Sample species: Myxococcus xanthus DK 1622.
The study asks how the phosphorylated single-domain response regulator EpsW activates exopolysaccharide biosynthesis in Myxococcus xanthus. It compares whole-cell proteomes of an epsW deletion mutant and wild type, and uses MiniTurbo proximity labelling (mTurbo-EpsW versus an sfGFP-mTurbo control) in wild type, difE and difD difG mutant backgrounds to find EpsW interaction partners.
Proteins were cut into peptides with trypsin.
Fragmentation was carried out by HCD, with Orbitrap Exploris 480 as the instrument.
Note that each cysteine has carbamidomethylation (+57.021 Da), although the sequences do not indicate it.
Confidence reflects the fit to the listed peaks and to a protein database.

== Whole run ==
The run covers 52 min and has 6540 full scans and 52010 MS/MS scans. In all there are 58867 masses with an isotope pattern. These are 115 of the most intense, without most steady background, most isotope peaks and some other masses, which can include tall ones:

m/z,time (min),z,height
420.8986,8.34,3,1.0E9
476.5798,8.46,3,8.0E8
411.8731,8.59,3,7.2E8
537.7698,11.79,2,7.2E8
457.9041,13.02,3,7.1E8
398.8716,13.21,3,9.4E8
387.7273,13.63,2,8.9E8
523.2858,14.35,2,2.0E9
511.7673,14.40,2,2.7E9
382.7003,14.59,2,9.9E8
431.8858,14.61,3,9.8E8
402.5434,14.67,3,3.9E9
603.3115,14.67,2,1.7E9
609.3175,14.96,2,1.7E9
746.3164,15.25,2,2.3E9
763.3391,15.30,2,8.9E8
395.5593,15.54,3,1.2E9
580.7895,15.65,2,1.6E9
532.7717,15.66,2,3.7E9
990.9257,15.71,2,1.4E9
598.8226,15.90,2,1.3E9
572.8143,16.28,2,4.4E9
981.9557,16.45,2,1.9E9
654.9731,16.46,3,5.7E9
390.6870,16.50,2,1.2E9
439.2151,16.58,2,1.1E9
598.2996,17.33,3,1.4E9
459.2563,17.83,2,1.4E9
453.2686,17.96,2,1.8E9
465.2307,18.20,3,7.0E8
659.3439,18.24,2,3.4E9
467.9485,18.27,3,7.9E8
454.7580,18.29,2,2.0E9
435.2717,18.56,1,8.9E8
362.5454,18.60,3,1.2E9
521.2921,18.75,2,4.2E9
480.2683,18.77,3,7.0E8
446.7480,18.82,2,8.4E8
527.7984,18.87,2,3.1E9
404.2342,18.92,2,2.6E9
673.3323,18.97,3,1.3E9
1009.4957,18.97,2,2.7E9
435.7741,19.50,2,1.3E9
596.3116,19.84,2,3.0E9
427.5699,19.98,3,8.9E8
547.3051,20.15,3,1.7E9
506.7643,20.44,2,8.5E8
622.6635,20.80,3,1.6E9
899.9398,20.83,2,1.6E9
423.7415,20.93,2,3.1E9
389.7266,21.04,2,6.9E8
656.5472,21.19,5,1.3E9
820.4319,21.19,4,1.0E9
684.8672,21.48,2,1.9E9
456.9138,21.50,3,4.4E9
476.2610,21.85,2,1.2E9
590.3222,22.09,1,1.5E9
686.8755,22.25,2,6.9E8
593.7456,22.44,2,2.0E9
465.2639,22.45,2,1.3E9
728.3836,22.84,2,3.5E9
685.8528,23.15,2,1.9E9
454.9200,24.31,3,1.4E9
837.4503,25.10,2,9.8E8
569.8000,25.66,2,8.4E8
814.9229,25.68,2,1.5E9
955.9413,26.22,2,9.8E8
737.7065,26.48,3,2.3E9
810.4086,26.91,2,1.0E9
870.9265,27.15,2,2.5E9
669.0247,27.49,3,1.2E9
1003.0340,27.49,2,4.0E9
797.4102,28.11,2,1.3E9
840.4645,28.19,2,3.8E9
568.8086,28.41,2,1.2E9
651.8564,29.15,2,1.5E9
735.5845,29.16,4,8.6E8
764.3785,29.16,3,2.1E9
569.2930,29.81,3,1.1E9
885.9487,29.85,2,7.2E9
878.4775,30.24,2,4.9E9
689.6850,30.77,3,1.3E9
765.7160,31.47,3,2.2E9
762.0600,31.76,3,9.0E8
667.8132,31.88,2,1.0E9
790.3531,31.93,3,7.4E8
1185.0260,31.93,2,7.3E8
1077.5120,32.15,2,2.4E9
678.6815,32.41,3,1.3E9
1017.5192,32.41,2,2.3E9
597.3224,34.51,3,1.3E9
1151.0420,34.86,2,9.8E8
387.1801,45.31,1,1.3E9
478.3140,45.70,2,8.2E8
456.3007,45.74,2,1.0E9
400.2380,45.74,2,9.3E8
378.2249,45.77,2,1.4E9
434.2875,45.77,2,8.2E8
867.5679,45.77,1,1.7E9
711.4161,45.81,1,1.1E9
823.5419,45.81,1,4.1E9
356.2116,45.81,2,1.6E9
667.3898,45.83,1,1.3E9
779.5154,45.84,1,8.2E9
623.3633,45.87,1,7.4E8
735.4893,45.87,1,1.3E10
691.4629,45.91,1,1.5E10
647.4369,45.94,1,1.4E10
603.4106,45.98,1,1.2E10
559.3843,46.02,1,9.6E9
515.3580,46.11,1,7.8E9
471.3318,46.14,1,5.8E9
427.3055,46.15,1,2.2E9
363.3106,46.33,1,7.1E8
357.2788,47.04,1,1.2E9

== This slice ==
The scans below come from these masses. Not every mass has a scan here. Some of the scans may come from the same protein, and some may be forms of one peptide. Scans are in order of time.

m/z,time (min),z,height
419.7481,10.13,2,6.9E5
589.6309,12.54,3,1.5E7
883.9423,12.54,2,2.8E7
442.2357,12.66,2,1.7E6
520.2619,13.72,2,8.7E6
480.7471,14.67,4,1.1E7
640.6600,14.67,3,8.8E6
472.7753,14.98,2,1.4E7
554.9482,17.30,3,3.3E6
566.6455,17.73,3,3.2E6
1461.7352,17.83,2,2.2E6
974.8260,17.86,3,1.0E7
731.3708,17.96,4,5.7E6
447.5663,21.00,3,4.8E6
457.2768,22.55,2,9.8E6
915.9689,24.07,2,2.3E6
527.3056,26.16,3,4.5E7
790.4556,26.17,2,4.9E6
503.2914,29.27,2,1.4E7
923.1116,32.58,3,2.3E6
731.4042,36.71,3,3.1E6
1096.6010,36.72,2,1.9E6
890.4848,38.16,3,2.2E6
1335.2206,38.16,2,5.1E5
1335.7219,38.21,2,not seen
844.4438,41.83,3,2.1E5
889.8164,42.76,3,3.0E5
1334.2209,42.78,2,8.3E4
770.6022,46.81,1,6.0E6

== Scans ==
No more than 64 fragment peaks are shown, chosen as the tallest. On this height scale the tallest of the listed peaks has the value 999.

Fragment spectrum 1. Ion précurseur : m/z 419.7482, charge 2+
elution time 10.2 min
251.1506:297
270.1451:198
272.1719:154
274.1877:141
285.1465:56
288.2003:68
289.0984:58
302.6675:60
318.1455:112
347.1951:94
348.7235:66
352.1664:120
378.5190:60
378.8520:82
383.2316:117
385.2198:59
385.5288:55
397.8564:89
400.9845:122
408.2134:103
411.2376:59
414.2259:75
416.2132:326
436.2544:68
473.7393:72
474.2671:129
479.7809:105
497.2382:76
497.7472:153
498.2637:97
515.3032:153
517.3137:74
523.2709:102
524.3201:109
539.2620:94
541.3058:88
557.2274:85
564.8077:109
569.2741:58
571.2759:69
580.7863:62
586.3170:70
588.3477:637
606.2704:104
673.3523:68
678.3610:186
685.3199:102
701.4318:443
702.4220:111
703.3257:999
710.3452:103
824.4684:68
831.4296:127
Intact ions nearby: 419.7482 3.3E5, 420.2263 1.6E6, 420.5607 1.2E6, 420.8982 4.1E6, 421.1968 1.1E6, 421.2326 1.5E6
Labelled peaks:
  288.2003 y2
  517.3137 y4
  588.3477 y5
  701.4318 y6
  251.1506 b2
  411.2376 precursor-NH3^2
Suggested sequence: HLATQLR, 0.60

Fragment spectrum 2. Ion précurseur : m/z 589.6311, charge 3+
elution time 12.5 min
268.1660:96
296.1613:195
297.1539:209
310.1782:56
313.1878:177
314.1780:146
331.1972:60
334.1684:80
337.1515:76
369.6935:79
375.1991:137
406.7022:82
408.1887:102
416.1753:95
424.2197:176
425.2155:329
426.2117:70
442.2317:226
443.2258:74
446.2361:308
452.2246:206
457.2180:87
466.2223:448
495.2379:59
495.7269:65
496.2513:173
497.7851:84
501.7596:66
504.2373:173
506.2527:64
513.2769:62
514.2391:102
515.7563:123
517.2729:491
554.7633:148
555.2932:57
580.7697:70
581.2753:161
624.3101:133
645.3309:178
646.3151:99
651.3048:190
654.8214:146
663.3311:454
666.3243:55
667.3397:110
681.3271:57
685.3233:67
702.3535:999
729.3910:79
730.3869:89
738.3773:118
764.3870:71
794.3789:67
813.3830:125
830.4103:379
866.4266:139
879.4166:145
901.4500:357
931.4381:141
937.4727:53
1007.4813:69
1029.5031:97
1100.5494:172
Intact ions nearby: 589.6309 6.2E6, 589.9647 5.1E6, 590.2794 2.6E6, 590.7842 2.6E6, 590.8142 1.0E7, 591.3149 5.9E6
Labelled peaks:
  375.1991 y3
  446.2361 y4
  517.2729 y5
  645.3309 y6
  702.3535 y7
  830.4103 y8
  901.4500 y9
  1029.5031 y10
  1100.5494 y11
  663.3311 y13^2
  442.2317 b4
  667.3397 b6
  738.3773 b7
  937.4727 b9
  685.3233 y7-NH3
  813.3830 y8-NH3
  406.7022 y8-H2O^2
  506.2527 y10-H2O^2
  654.8214 y13-NH3^2
  296.1613 b3-H2O
  424.2197 b4-H2O
  297.1539 internal-AQP
  313.1878 internal-LAQ
  425.2155 internal-AQPQ
  496.2513 internal-PQAQA
  624.3101 internal-PQAQAQ
Suggested sequence: ELAQPQAQAQGQAAEAR, 0.99

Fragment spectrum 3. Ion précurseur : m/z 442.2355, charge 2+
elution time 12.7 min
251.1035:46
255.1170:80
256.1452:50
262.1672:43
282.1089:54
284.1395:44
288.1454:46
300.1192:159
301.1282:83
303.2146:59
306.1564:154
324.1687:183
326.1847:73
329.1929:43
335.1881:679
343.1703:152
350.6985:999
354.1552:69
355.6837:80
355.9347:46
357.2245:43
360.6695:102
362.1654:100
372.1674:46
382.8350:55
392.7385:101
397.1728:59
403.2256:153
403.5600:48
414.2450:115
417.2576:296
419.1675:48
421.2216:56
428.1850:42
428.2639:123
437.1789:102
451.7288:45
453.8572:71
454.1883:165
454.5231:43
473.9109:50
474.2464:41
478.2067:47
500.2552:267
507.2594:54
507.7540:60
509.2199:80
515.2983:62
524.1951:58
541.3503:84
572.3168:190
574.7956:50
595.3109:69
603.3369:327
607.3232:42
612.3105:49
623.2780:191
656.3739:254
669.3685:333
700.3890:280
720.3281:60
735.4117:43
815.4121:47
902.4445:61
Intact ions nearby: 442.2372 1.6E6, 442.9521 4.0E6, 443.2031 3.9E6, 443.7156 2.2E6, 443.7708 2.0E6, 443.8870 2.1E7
Labelled peaks:
  329.1929 y3
  428.2639 y4
  515.2983 y5
  572.3168 y6
  669.3685 y7
  335.1881 y7^2
  612.3105 b7
  326.1847 y7-H2O^2
Suggested sequence: DVPGSVGPR, 0.99

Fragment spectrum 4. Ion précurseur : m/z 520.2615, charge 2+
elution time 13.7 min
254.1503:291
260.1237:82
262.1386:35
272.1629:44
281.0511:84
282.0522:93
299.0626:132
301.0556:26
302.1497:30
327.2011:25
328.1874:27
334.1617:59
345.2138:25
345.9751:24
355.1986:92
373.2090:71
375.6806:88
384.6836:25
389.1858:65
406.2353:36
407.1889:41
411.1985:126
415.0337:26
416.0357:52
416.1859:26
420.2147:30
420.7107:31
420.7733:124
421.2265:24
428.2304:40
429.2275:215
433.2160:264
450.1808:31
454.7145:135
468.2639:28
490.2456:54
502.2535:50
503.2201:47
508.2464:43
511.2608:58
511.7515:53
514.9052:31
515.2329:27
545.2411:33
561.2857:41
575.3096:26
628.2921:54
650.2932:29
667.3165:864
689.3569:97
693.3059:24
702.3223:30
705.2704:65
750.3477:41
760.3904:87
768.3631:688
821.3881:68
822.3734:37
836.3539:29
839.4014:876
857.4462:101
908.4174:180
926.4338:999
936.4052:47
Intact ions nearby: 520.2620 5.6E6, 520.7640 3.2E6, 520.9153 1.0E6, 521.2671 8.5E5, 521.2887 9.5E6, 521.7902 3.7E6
Labelled peaks:
  433.2160 y4
  667.3165 y6
  334.1617 y6^2
  768.3631 y7
  384.6836 y7^2
  839.4014 y8
  926.4338 y9
  272.1629 b3
  373.2090 b4
  416.1859 y4-NH3
  503.2201 y5-NH3
  650.2932 y6-NH3
  750.3477 y7-H2O
  375.6806 y7-H2O^2
  821.3881 y8-H2O
  822.3734 y8-NH3
  411.1985 y8-H2O^2
  908.4174 y9-H2O
  454.7145 y9-H2O^2
  254.1503 b3-H2O
  355.1986 b4-H2O
  345.2138 a4
  511.2608 precursor-H2O^2
  511.7515 precursor-NH3^2
  260.1237 internal-SAT
Suggested sequence: ISATFSGSNR, 0.99

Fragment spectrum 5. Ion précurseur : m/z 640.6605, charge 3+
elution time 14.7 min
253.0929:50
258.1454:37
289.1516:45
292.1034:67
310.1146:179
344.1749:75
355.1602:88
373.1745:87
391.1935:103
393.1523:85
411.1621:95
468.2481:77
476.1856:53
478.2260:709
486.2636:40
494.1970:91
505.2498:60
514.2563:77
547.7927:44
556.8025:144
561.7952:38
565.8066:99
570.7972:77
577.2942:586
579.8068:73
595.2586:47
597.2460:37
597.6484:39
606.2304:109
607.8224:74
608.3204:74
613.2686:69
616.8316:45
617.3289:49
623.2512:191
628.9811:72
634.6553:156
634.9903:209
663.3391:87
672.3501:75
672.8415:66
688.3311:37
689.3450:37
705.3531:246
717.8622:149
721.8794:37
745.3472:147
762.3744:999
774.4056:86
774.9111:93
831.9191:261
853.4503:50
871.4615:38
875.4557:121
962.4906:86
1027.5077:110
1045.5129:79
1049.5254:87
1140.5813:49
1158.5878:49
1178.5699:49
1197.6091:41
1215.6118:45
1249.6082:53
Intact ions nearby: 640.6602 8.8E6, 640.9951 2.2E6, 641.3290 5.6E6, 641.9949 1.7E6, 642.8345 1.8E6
Labelled peaks:
  391.1935 y3
  478.2260 y4
  577.2942 y5
  289.1516 y5^2
  705.3531 y6
  762.3744 y7
  875.4557 y8
  962.4906 y9
  1049.5254 y10
  1178.5699 y11
  1249.6082 y12
  689.3450 y13^2
  717.8622 y14^2
  774.4056 y15^2
  831.9191 y16^2
  597.6484 y17^3
  258.1454 b2
  373.1745 b3
  486.2636 b4
  871.4615 b8
  1045.5129 b10
  1158.5878 b11
  579.8068 b11^2
  1215.6118 b12
  608.3204 b12^2
  672.3501 b13^2
  721.8794 b14^2
  688.3311 y6-NH3
  344.1749 y6-H2O^2
  745.3472 y7-NH3
  355.1602 b3-H2O
  468.2481 b4-H2O
  853.4503 b8-H2O
  1027.5077 b10-H2O
  514.2563 b10-H2O^2
  1140.5813 b11-H2O
  570.7972 b11-H2O^2
  1197.6091 b12-H2O
  663.3391 b13-H2O^2
  634.6553 precursor-H2O^3
  634.9903 precursor-NH3^3
  774.9111 y15^2+i
Suggested sequence: EKDLGKAESSLGQVSSER, 0.99

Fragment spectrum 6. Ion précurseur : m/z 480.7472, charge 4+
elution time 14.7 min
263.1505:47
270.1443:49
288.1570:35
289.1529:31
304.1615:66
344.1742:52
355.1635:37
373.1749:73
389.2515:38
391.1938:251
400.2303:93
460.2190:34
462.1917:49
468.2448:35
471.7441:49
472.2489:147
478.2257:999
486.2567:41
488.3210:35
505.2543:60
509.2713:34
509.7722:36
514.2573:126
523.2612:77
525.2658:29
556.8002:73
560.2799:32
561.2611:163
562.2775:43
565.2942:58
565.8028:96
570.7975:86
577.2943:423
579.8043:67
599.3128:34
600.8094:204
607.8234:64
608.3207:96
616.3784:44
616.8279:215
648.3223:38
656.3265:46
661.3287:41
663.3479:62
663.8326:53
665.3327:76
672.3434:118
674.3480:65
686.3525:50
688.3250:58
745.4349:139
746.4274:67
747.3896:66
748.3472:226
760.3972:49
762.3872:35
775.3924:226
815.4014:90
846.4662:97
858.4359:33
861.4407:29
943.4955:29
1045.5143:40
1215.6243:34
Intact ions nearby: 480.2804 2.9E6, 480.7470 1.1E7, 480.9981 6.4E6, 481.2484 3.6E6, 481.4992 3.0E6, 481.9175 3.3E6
Same neutral mass as scan 5, in a different charge state and at about the same time. Recurring here: that scan's b11^2, b12, b12^2, b13^2, y3, y4, y5 and y5^2.
Labelled peaks:
  304.1615 y2
  391.1938 y3
  478.2257 y4
  577.2943 y5
  289.1529 y5^2
  525.2658 y10^2
  373.1749 b3
  486.2567 b4
  1045.5143 b10
  523.2612 b10^2
  579.8043 b11^2
  1215.6243 b12
  608.3207 b12^2
  672.3434 b13^2
  460.2190 y4-H2O
  688.3250 y6-NH3
  344.1742 y6-H2O^2
  858.4359 y8-NH3
  355.1635 b3-H2O
  468.2448 b4-H2O
  514.2573 b10-H2O^2
  570.7975 b11-H2O^2
  599.3128 b12-H2O^2
  663.8326 b13-NH3^2
  270.1443 internal-SSL-H2O
  288.1570 internal-SSL
Suggested sequence: EKDLGKAESSLGQVSSER, 0.99
Probably co-isolated: ITEQVITR, 2+, precursor 480.28. Ions: y3 389.2515, y4 488.3210, y5 616.3784, y7 846.4662

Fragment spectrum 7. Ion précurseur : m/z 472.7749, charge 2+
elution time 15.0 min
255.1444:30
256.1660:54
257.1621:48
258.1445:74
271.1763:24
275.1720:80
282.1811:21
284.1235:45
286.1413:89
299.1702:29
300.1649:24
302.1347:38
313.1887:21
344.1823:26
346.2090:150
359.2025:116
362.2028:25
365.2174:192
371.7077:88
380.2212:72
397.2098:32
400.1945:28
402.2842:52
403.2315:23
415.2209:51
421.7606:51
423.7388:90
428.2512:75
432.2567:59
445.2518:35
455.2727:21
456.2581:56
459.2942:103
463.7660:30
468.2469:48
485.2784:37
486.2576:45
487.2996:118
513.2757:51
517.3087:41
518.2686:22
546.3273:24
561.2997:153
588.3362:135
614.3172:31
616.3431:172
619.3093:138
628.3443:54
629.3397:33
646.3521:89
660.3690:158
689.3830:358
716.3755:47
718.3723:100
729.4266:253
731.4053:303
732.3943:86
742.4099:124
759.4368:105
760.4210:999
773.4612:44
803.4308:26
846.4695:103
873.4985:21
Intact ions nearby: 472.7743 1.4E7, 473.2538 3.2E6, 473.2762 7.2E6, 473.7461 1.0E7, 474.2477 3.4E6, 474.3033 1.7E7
Labelled peaks:
  275.1720 y2
  346.2090 y3
  459.2942 y4
  588.3362 y5
  689.3830 y6
  760.4210 y7
  873.4985 y8
  256.1660 b3
  486.2576 b5
  257.1621 y2-H2O
  258.1445 y2-NH3
  742.4099 y7-H2O
  371.7077 y7-H2O^2
  428.2512 y8-H2O^2
  468.2469 b5-H2O
  463.7660 precursor-H2O^2
  284.1235 internal-ATE-H2O
  302.1347 internal-ATE
  313.1887 internal-IAQ
  344.1823 internal-TEI
Suggested sequence: ALATEIAQK, 0.99
Probably co-isolated: EVVSELDR, 2+, precursor 473.75. Ions: y3 403.2315, b4 415.2209, y5 619.3093, y6 718.3723

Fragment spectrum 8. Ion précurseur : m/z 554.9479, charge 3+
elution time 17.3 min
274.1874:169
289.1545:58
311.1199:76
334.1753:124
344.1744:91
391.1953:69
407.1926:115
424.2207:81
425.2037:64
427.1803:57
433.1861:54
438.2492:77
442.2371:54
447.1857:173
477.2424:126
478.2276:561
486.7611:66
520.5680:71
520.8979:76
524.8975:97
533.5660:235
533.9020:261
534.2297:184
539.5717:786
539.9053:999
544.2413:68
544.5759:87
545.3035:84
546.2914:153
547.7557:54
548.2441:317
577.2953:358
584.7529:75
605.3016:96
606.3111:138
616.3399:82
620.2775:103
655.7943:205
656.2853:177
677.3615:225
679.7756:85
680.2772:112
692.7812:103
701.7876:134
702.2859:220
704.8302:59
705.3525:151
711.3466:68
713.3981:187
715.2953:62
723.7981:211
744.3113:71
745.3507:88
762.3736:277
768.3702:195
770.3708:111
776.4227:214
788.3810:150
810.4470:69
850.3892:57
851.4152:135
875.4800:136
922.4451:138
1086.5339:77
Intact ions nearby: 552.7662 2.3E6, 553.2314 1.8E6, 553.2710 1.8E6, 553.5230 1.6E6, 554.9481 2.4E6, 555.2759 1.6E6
Against scan 5, the neutral mass is about 257.14 Da lighter. Shared peaks include scan 5's y3, y4, y5, y5^2, y6 and y7. Moved by the same mass: scan 5's b10 to 788.3810 (b8 here).
Labelled peaks:
  391.1953 y3
  478.2276 y4
  577.2953 y5
  289.1545 y5^2
  705.3525 y6
  762.3736 y7
  788.3810 b8
  1086.5339 b11
  344.1744 y6-H2O^2
  745.3507 y7-NH3
  770.3708 b8-H2O
  442.2371 b9-H2O^2
Suggested sequence: DLGKAESSLGQVSSER, 0.90

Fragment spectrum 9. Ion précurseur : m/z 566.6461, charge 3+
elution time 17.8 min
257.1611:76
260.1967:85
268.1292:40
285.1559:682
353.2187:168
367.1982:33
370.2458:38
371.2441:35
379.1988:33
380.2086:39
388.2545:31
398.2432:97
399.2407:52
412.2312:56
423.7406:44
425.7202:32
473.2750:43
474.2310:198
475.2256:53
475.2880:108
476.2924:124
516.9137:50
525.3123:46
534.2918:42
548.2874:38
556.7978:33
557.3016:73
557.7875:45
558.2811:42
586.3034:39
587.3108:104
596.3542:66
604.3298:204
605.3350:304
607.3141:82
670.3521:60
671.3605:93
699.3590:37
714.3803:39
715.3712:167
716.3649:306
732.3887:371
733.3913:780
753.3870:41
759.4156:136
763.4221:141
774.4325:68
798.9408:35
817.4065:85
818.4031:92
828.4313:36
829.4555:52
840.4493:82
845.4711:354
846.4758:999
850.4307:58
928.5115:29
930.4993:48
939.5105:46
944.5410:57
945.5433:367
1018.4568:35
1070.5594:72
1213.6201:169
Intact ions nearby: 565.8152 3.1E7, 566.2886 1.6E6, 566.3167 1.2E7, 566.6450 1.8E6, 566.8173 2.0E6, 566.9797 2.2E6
Labelled peaks:
  412.2312 y3
  525.3123 y4
  596.3542 y5
  759.4156 y6
  380.2086 y6^2
  1213.6201 y10
  607.3141 y10^2
  671.3605 y11^2
  763.4221 y13^2
  798.9408 y14^2
  840.4493 b8
  939.5105 b9
  587.3108 b11^2
  257.1611 y2-H2O
Suggested sequence: TAALKPEEVYALHQK, 0.90
Probably co-isolated: ANVLQESQLK, 2+, precursor 565.32. Ions: y2 260.1967, b3 285.1559, y3 388.2545, y4 475.2880, y5 604.3298, y6 732.3887, y7 845.4711, y8 944.5410

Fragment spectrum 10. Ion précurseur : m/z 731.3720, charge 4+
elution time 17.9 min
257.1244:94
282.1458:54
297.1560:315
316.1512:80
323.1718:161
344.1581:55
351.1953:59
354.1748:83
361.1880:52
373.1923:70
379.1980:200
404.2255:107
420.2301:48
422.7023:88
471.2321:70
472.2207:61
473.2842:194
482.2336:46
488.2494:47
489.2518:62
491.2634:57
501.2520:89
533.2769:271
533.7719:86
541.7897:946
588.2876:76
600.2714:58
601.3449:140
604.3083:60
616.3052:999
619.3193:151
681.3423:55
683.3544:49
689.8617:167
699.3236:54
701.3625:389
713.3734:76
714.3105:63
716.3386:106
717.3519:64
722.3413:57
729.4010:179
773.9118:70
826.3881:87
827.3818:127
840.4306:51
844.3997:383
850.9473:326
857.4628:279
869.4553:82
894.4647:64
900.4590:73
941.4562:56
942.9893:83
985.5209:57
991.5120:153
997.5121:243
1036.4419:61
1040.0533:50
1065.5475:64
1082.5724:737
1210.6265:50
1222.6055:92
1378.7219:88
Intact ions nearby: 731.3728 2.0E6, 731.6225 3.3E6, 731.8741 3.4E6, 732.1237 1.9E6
Labelled peaks:
  473.2842 y5
  601.3449 y6
  729.4010 y7
  857.4628 y8
  985.5209 y9
  1082.5724 y10
  541.7897 y10^2
  1210.6265 y11
  1378.7219 y13
  689.8617 y13^2
  773.9118 y15^2
  850.9473 y17^2
  894.4647 y18^2
  942.9893 y19^2
  991.5120 y20^2
  1040.0533 y21^2
  373.1923 b3
  501.2520 b4
  588.2876 b5
  716.3386 b6
  844.3997 b7
  941.4562 b8
  1222.6055 b11
  840.4306 y8-NH3
  1065.5475 y10-NH3
  533.2769 y10-NH3^2
  681.3423 y13-NH3^2
  699.3236 b6-NH3
  826.3881 b7-H2O
  827.3818 b7-NH3
  257.1244 internal-QQ
  282.1458 internal-PPS
  297.1560 internal-PAQ
  323.1718 internal-QPP
  344.1581 internal-QQS
  379.1980 internal-PPPS
  482.2336 internal-QPQQ
  491.2634 internal-PGPAPA
Suggested sequence: LMQQSQQPPPSPGPAPAQPQQQQGGLAR, 0.98

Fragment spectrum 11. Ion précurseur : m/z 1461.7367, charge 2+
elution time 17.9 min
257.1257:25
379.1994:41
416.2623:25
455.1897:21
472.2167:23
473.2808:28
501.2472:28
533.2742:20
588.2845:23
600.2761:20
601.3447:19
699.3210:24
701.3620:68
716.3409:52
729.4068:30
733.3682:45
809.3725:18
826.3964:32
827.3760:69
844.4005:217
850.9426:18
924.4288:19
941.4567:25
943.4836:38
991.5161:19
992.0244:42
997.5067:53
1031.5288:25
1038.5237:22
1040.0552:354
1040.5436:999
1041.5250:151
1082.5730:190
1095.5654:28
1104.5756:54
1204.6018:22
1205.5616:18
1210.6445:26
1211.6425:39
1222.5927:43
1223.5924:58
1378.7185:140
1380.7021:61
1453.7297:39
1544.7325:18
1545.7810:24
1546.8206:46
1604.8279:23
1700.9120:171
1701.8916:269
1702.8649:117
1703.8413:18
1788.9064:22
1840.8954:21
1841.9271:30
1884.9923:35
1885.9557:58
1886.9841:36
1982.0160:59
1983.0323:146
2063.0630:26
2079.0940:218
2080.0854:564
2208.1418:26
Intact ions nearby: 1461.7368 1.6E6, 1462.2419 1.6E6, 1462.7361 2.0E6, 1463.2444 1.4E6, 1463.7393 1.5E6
Same neutral mass as scan 10, at another charge and at about the same time. The peaks in common include that scan's y6, y7, y10, y11, y13, y17^2, y20^2 and y21^2.
Labelled peaks:
  416.2623 y4
  473.2808 y5
  601.3447 y6
  729.4068 y7
  1082.5730 y10
  1210.6445 y11
  1378.7185 y13
  1546.8206 y15
  1700.9120 y17
  850.9426 y17^2
  1884.9923 y19
  1982.0160 y20
  991.5161 y20^2
  2079.0940 y21
  1040.0552 y21^2
  501.2472 b4
  588.2845 b5
  716.3409 b6
  844.4005 b7
  941.4567 b8
  1038.5237 b9
  1222.5927 b11
  1544.7325 b15
  1840.8954 b18
  1031.5288 y21-NH3^2
  1095.5654 y22-NH3^2
  699.3210 b6-NH3
  826.3964 b7-H2O
  827.3760 b7-NH3
  924.4288 b8-NH3
  1204.6018 b11-H2O
  1205.5616 b11-NH3
  379.1994 internal-PPPS
  472.2167 internal-QQSQ
  533.2742 internal-PPPSPG
  992.0244 y20^2+i
  1211.6425 y11+i
  1223.5924 b11+i
Suggested sequence: LMQQSQQPPPSPGPAPAQPQQQQGGLAR, 0.95

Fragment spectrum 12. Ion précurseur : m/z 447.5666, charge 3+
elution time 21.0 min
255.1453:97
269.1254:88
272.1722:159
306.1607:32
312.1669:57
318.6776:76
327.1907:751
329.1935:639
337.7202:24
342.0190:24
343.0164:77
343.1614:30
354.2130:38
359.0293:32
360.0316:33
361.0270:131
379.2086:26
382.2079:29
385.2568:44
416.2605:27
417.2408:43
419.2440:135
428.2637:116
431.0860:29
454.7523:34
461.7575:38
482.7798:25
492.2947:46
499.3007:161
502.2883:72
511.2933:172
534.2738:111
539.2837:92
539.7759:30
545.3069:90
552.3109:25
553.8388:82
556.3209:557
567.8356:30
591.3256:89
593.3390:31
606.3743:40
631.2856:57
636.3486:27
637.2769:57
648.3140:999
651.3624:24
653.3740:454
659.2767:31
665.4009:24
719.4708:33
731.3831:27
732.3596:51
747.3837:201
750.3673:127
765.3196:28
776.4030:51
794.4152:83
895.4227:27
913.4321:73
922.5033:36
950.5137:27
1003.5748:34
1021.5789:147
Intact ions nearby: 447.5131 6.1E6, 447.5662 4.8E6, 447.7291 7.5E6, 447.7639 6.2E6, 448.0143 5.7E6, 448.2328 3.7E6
Labelled peaks:
  329.1935 y3
  428.2637 y4
  591.3256 y5
  750.3673 b6
  913.4321 b7
  312.1669 y3-NH3
  732.3596 b6-H2O
  895.4227 b7-H2O
Suggested sequence: DTKYELYVPGR, 0.85
Probably co-isolated: VKGLAHITGSGIPGNLPR, 4+, precursor 447.51. Ions: y2 272.1722, y3 385.2568, y4 499.3007, y5 556.3209, b6 606.3743, y6 653.3740, b11 1021.5789

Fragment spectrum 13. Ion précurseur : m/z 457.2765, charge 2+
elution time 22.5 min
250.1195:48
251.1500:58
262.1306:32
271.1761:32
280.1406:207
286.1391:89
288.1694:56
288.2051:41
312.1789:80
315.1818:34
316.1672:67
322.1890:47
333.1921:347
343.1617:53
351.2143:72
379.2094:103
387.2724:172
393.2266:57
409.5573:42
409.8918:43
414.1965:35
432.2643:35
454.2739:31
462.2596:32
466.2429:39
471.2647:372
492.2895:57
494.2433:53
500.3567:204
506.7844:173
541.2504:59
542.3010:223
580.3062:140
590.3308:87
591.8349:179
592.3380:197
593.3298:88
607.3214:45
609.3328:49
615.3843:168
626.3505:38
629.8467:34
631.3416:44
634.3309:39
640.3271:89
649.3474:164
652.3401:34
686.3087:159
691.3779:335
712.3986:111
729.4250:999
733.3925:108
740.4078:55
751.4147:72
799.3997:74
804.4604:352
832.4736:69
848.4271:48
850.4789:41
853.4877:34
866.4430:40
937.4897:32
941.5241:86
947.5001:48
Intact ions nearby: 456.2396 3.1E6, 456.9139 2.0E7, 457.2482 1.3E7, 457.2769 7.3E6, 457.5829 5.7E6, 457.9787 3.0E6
Labelled peaks:
  288.2051 y2
  387.2724 y3
  500.3567 y4
  615.3843 y5
  729.4250 y6
  414.1965 b4
  626.3505 b6
  712.3986 y6-NH3
  609.3328 b6-NH3
  271.1761 a3
  343.1617 internal-IND
Suggested sequence: AINDIVLR, 0.99
Probably co-isolated: ADVAAHITGTVWK, 3+, precursor 456.91. Ions: b3 286.1391, y2 333.1921, y3 432.2643, y5 590.3308, y6 691.3779, y7 804.4604, y8 941.5241

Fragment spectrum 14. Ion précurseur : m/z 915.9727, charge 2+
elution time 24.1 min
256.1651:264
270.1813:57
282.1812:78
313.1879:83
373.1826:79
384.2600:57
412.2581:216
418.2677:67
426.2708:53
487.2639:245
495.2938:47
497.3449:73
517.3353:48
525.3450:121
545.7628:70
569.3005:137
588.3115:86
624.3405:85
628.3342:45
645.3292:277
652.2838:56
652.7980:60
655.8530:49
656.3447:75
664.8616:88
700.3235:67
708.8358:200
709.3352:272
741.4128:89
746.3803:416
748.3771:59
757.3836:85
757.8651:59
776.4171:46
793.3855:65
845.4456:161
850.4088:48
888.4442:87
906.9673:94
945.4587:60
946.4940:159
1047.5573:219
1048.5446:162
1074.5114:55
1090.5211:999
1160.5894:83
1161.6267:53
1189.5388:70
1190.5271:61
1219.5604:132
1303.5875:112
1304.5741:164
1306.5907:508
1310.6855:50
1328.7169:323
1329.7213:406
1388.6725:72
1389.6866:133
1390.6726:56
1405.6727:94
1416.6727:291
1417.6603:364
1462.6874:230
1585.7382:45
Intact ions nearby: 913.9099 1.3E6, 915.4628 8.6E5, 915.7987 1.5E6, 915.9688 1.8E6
Labelled peaks:
  418.2677 y4
  517.3353 y5
  776.4171 y8
  1090.5211 y11
  545.7628 y11^2
  1219.5604 y12
  1306.5907 y13
  1405.6727 y14
  1462.6874 y15
  256.1651 b3
  426.2708 b5
  525.3450 b6
  741.4128 b8
  850.4088 y18-H2O^2
  497.3449 a6
  906.9673 precursor-H2O^2
  270.1813 internal-LGV
  313.1879 internal-AALG
Suggested sequence: IAALGVSEPGCGSDVASIK, 0.90
Probably co-isolated: RSEPVSTTSEDNLPALTTVTGTPTNR, 3+, precursor 915.46. Ions: b3 373.1826, y4 487.2639, y5 588.3115, y6 645.3292, y7 746.3803, b7 757.3836, y8 845.4456, b9 945.4587, y9 946.4940, b10 1074.5114, b11 1189.5388, y13 1328.7169

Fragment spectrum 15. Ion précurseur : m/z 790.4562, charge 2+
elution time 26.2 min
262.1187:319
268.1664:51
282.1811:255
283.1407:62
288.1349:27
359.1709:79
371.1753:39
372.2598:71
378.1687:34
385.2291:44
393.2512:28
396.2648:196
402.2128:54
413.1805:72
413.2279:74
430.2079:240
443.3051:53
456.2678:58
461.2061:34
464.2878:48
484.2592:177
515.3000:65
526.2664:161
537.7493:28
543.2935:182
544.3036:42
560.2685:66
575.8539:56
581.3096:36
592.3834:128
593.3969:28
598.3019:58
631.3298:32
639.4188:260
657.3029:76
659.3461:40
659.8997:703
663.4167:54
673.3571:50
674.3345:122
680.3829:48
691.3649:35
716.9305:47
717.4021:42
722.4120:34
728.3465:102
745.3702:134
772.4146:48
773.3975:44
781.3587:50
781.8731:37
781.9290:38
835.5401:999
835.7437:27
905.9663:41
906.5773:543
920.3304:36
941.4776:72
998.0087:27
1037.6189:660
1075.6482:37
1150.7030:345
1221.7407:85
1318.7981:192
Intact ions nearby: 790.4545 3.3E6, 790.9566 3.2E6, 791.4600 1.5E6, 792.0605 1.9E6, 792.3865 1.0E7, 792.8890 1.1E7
Labelled peaks:
  372.2598 y3
  639.4188 y6
  835.5401 y8
  906.5773 y9
  1037.6189 y10
  1150.7030 y11
  575.8539 y11^2
  1221.7407 y12
  1318.7981 y13
  659.8997 y13^2
  262.1187 b2
  359.1709 b3
  430.2079 b4
  543.2935 b5
  674.3345 b6
  745.3702 b7
  717.4021 b14^2
  413.1805 b4-NH3
  526.2664 b5-NH3
  657.3029 b6-NH3
  728.3465 b7-NH3
  402.2128 a4
  515.3000 a5
  268.1664 internal-APV
  282.1811 internal-PAL
  283.1407 internal-NPA
  393.2512 internal-PVPV
  464.2878 internal-PVPVA
  484.2592 internal-PALMA
  581.3096 internal-PALMAP
  592.3834 internal-PVPVAK
Suggested sequence: FNPALMAPVPVAKPK, 0.99

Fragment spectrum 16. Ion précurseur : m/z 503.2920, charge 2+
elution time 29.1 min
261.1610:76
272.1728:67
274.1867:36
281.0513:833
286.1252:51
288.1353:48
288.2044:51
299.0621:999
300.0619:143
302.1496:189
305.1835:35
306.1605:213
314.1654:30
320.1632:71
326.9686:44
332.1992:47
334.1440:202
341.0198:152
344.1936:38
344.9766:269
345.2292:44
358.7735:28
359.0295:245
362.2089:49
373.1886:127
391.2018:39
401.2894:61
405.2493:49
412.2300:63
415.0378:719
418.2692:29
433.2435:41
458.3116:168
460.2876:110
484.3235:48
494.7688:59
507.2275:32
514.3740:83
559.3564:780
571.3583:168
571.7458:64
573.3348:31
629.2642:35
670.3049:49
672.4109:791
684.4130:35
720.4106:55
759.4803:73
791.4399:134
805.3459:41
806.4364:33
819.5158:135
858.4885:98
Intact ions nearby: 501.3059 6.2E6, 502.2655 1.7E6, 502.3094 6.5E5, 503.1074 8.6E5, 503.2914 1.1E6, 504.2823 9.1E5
Labelled peaks:
  274.1867 y2
  345.2292 y3
  458.3116 y4
  559.3564 y5
  819.5158 y7
  334.1440 b3
  494.7688 precursor-NH3^2
Suggested sequence: ADFITLAVR, 0.85

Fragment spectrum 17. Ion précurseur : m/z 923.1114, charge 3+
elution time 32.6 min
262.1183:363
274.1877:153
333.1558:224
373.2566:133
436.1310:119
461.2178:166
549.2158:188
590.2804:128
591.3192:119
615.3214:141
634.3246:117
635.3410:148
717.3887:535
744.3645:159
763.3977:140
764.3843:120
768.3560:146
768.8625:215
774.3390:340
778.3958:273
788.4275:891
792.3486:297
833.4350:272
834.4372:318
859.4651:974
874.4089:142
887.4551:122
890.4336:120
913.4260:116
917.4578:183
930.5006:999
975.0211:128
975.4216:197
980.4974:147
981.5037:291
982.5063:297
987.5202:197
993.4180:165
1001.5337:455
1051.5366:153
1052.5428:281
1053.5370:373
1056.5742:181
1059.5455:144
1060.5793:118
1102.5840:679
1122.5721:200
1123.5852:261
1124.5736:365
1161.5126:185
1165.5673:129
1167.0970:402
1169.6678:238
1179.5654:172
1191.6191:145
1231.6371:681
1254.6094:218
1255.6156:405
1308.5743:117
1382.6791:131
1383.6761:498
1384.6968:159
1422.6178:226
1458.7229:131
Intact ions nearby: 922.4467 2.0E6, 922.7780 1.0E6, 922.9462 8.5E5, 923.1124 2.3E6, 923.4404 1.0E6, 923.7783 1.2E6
Labelled peaks:
  274.1877 y2
  373.2566 y3
  717.3887 y6
  788.4275 y7
  859.4651 y8
  930.5006 y9
  1001.5337 y10
  1102.5840 y11
  1231.6371 y12
  887.4551 y17^2
  436.1310 b4
  549.2158 b5
  792.3486 b8
  993.4180 b11
  1161.5126 b13
  1308.5743 b14
  1422.6178 b15
  774.3390 b8-H2O
  262.1183 internal-FN
  333.1558 internal-AFN
Suggested sequence: SGMCLGSVGGSPAFNIETAAAANTEVVR at M+1, 0.99

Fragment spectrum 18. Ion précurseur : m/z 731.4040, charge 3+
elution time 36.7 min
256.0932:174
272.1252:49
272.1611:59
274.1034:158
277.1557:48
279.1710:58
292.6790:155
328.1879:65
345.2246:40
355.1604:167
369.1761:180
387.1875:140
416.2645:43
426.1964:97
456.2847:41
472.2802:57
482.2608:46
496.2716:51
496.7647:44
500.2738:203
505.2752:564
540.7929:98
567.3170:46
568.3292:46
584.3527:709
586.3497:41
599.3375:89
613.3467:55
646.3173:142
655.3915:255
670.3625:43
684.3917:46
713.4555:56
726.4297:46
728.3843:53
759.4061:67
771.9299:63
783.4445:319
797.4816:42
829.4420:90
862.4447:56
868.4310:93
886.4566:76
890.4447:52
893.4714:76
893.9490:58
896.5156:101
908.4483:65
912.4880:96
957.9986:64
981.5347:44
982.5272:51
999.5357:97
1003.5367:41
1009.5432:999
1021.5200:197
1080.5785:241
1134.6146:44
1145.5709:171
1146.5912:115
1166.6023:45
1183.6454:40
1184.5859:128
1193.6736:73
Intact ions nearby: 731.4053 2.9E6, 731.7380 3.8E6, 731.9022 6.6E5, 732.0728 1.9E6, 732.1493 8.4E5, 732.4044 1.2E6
Labelled peaks:
  345.2246 y3
  416.2645 y4
  584.3527 y6
  292.6790 y6^2
  655.3915 y7
  783.4445 y8
  912.4880 y9
  1009.5432 y10
  505.2752 y10^2
  1080.5785 y11
  540.7929 y11^2
  1193.6736 y12
  274.1034 b3
  387.1875 b4
  500.2738 b5
  599.3375 b6
  728.3843 b7
  829.4420 b8
  886.4566 b9
  999.5357 b10
  1183.6454 b12
  567.3170 y6-NH3
  496.2716 y10-H2O^2
  496.7647 y10-NH3^2
  256.0932 b3-H2O
  369.1761 b4-H2O
  482.2608 b5-H2O
  868.4310 b9-H2O
  981.5347 b10-H2O
  472.2802 a5
  272.1611 internal-ASL
  355.1604 internal-PEQ
  426.1964 internal-APEQ
Suggested sequence: DASLLVETGLLAPEQAPAAIGR, 0.99

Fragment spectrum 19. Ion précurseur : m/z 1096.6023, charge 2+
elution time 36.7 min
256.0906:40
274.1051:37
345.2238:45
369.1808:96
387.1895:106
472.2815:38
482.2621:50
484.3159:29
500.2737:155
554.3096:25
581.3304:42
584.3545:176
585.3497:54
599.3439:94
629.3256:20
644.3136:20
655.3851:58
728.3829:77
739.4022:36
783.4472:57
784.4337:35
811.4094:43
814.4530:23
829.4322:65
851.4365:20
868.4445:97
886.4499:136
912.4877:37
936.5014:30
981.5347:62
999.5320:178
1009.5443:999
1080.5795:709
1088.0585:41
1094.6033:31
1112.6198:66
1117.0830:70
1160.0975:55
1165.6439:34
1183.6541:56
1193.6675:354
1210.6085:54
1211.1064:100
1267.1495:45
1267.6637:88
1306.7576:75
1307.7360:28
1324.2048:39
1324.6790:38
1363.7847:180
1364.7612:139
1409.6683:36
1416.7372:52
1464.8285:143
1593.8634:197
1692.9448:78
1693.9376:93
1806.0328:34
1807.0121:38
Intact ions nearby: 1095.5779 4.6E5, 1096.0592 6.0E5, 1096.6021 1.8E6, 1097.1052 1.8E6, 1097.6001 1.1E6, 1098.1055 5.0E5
The same neutral mass as scan 18, in a different charge state and at about the same time. Recurring here: that scan's y3, y6, y7, y8, y9, y10, y11 and y12.
Labelled peaks:
  345.2238 y3
  584.3545 y6
  655.3851 y7
  783.4472 y8
  912.4877 y9
  1009.5443 y10
  1080.5795 y11
  1193.6675 y12
  1306.7576 y13
  1363.7847 y14
  1464.8285 y15
  1593.8634 y16
  1692.9448 y17
  1806.0328 y18
  274.1051 b3
  387.1895 b4
  500.2737 b5
  599.3439 b6
  728.3829 b7
  829.4322 b8
  886.4499 b9
  999.5320 b10
  1112.6198 b11
  1183.6541 b12
  256.0906 b3-H2O
  369.1808 b4-H2O
  482.2621 b5-H2O
  581.3304 b6-H2O
  811.4094 b8-H2O
  868.4445 b9-H2O
  981.5347 b10-H2O
  1094.6033 b11-H2O
  1165.6439 b12-H2O
  472.2815 a5
  1693.9376 y17+i
Suggested sequence: DASLLVETGLLAPEQAPAAIGR, 0.99

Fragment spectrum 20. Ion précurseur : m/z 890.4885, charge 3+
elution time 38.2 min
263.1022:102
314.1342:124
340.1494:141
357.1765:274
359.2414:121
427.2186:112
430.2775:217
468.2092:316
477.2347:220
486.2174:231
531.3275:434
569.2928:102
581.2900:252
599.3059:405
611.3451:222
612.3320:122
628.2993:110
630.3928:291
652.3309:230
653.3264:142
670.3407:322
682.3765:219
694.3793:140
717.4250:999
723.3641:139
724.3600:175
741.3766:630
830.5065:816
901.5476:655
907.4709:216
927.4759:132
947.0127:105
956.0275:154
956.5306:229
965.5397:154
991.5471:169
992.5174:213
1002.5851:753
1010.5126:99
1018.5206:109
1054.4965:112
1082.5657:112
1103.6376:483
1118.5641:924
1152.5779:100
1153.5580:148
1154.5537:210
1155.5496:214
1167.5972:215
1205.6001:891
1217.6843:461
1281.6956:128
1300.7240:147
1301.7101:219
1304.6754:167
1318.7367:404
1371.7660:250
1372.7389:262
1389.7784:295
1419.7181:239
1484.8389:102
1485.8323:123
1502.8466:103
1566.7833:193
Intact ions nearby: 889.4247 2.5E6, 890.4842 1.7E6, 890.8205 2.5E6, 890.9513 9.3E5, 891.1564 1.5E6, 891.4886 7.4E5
Labelled peaks:
  359.2414 y3
  430.2775 y4
  531.3275 y5
  630.3928 y6
  717.4250 y7
  830.5065 y8
  901.5476 y9
  1002.5851 y10
  1103.6376 y11
  1217.6843 y12
  1318.7367 y13
  1389.7784 y14
  1502.8466 y15
  486.2174 b4
  599.3059 b5
  670.3407 b6
  741.3766 b7
  1054.4965 b10
  1167.5972 b11
  1566.7833 b15
  1300.7240 y13-H2O
  1301.7101 y13-NH3
  1371.7660 y14-H2O
  1372.7389 y14-NH3
  1484.8389 y15-H2O
  1485.8323 y15-NH3
  956.0275 y19-H2O^2
  956.5306 y19-NH3^2
  991.5471 y20-H2O^2
  340.1494 b3-H2O
  468.2092 b4-H2O
  581.2900 b5-H2O
  652.3309 b6-H2O
  653.3264 b6-NH3
  723.3641 b7-H2O
  724.3600 b7-NH3
  314.1342 internal-PDT
  357.1765 internal-LDQ
  427.2186 internal-PDTL
Suggested sequence: ELDQLAAPDTLLATNTTALSVTAIAR, 0.90
Probably co-isolated: TLFDVSPNPYMLLDR, 2+, precursor 890.95. Ions: b4 477.2347, y7 907.4709, y9 1118.5641, y10 1205.6001

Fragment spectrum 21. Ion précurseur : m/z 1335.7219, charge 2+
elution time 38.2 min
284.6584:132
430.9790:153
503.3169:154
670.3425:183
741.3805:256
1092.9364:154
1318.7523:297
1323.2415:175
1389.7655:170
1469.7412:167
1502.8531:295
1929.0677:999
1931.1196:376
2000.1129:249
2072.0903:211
Labelled peaks:
  1318.7523 y13
  1389.7655 y14
  1502.8531 y15
  1929.0677 y19
  2000.1129 y20
  670.3425 b6
  741.3805 b7
Suggested sequence: ELDQLAAPDTLLATNTTALSVTAIAR at M+1, 0.60

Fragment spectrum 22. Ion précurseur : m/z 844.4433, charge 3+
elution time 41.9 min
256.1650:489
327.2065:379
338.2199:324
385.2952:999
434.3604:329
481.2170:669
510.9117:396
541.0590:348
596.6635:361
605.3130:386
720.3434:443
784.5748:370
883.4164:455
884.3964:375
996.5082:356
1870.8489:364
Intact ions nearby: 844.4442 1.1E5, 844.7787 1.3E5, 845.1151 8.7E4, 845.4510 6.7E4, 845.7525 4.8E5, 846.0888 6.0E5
Labelled peaks:
  720.3434 y7
  883.4164 y8
  996.5082 y9
  256.1650 b3
  327.2065 b4
Suggested sequence: AALAPVLDVAVMQANALYLSNDSGK, 0.60

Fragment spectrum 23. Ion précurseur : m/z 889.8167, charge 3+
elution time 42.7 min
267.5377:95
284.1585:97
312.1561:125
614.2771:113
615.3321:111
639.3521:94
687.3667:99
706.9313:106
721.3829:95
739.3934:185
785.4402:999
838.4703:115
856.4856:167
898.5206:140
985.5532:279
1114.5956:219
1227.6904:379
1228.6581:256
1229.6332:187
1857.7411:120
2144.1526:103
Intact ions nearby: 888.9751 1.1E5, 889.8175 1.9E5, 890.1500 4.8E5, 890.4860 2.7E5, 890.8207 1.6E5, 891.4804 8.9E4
Labelled peaks:
  785.4402 y7
  898.5206 y8
  985.5532 y9
  1114.5956 y10
  1227.6904 y11
  615.3321 b6
  284.1585 b3-H2O
  739.3934 b8-H2O
  838.4703 b9-H2O
Suggested sequence: TTVLAEAAVEQDLVIESIPEDLALK, 0.90

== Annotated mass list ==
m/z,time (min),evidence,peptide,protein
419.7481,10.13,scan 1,HLATQLR (uncertain),"3-hydroxyacyl-CoA dehydrogenase (Q1DAC1), if the peptide is right"
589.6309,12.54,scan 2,ELAQPQAQAQGQAAEAR,Flagellar hook-length control protein-like C-terminal domain-containing protein (Q1D9K9)
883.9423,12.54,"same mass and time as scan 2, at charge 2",ELAQPQAQAQGQAAEAR,Flagellar hook-length control protein-like C-terminal domain-containing protein (Q1D9K9)
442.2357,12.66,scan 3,DVPGSVGPR,3-hydroxyacyl-CoA dehydrogenase (Q1DAC1)
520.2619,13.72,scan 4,ISATFSGSNR,Flagellar hook-length control protein-like C-terminal domain-containing protein (Q1D9K9)
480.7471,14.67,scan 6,EKDLGKAESSLGQVSSER,Flagellar hook-length control protein-like C-terminal domain-containing protein (Q1D9K9)
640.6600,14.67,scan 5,EKDLGKAESSLGQVSSER,Flagellar hook-length control protein-like C-terminal domain-containing protein (Q1D9K9)
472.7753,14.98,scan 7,ALATEIAQK,Flagellar hook-length control protein-like C-terminal domain-containing protein (Q1D9K9)
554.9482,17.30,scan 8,DLGKAESSLGQVSSER,Flagellar hook-length control protein-like C-terminal domain-containing protein (Q1D9K9)
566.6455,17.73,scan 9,TAALKPEEVYALHQK,Uncharacterized protein (Q1CZ58)
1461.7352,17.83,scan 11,LMQQSQQPPPSPGPAPAQPQQQQGGLAR,Flagellar hook-length control protein-like C-terminal domain-containing protein (Q1D9K9)
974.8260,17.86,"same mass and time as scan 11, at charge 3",LMQQSQQPPPSPGPAPAQPQQQQGGLAR,Flagellar hook-length control protein-like C-terminal domain-containing protein (Q1D9K9)
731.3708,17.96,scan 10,LMQQSQQPPPSPGPAPAQPQQQQGGLAR,Flagellar hook-length control protein-like C-terminal domain-containing protein (Q1D9K9)
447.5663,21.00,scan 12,DTKYELYVPGR,Uncharacterized protein (Q1CZ58)
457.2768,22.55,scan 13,AINDIVLR,Uncharacterized protein (Q1D725)
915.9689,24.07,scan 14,IAALGVSEPGCGSDVASIK,Acyl-CoA dehydrogenase (Q1D845)
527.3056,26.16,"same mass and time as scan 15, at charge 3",FNPALMAPVPVAKPK,Flagellar hook-length control protein-like C-terminal domain-containing protein (Q1D9K9)
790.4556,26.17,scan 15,FNPALMAPVPVAKPK,Flagellar hook-length control protein-like C-terminal domain-containing protein (Q1D9K9)
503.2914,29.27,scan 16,ADFITLAVR,Acyl-CoA dehydrogenase (Q1D845)
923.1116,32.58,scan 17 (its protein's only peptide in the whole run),SGMCLGSVGGSPAFNIETAAAANTEVVR at M+1,Roadblock/LAMTOR2 domain-containing protein (Q1DE57) (rests on one peptide)
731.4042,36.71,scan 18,DASLLVETGLLAPEQAPAAIGR,3-hydroxyacyl-CoA dehydrogenase (Q1DAC1)
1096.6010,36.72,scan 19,DASLLVETGLLAPEQAPAAIGR,3-hydroxyacyl-CoA dehydrogenase (Q1DAC1)
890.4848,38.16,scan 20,ELDQLAAPDTLLATNTTALSVTAIAR,3-hydroxyacyl-CoA dehydrogenase (Q1DAC1)
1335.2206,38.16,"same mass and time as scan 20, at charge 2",ELDQLAAPDTLLATNTTALSVTAIAR,3-hydroxyacyl-CoA dehydrogenase (Q1DAC1)
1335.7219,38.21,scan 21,ELDQLAAPDTLLATNTTALSVTAIAR at M+1 (uncertain),"3-hydroxyacyl-CoA dehydrogenase (Q1DAC1), if the peptide is right"
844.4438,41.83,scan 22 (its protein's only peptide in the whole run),AALAPVLDVAVMQANALYLSNDSGK (uncertain),"TPR domain protein (Q1CZW2), if the peptide is right (rests on one peptide)"
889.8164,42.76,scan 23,TTVLAEAAVEQDLVIESIPEDLALK,3-hydroxyacyl-CoA dehydrogenase (Q1DAC1)
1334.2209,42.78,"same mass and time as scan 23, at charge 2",TTVLAEAAVEQDLVIESIPEDLALK,3-hydroxyacyl-CoA dehydrogenase (Q1DAC1)
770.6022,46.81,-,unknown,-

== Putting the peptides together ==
- Scans 2, 4, 5, 6, 7, 8, 10, 11 and 15: 7 peptides of Flagellar hook-length control protein-like C-terminal domain-containing protein (MXAN_2444, Q1D9K9). These scans cover residues 41-68, 95-111, 135-152, 188-202, 212-220 and 260-269 of its 302 residues.
- Scans 3, 18, 19, 20 and 23: 4 peptides of 3-hydroxyacyl-CoA dehydrogenase (MXAN_2179, Q1DAC1). These scans cover residues 52-73, 77-101, 107-132 and 188-196 of its 321 residues. Scans 1 and 21 may belong here too.
- Scans 9 and 12: 2 peptides of Uncharacterized protein (MXAN_6184, Q1CZ58). These scans cover residues 147-157 and 170-184 of its 316 residues.
- Scans 14 and 16: 2 peptides of Acyl-CoA dehydrogenase (MXAN_2969, Q1D845). These scans cover residues 121-139 and 164-172 of its 379 residues.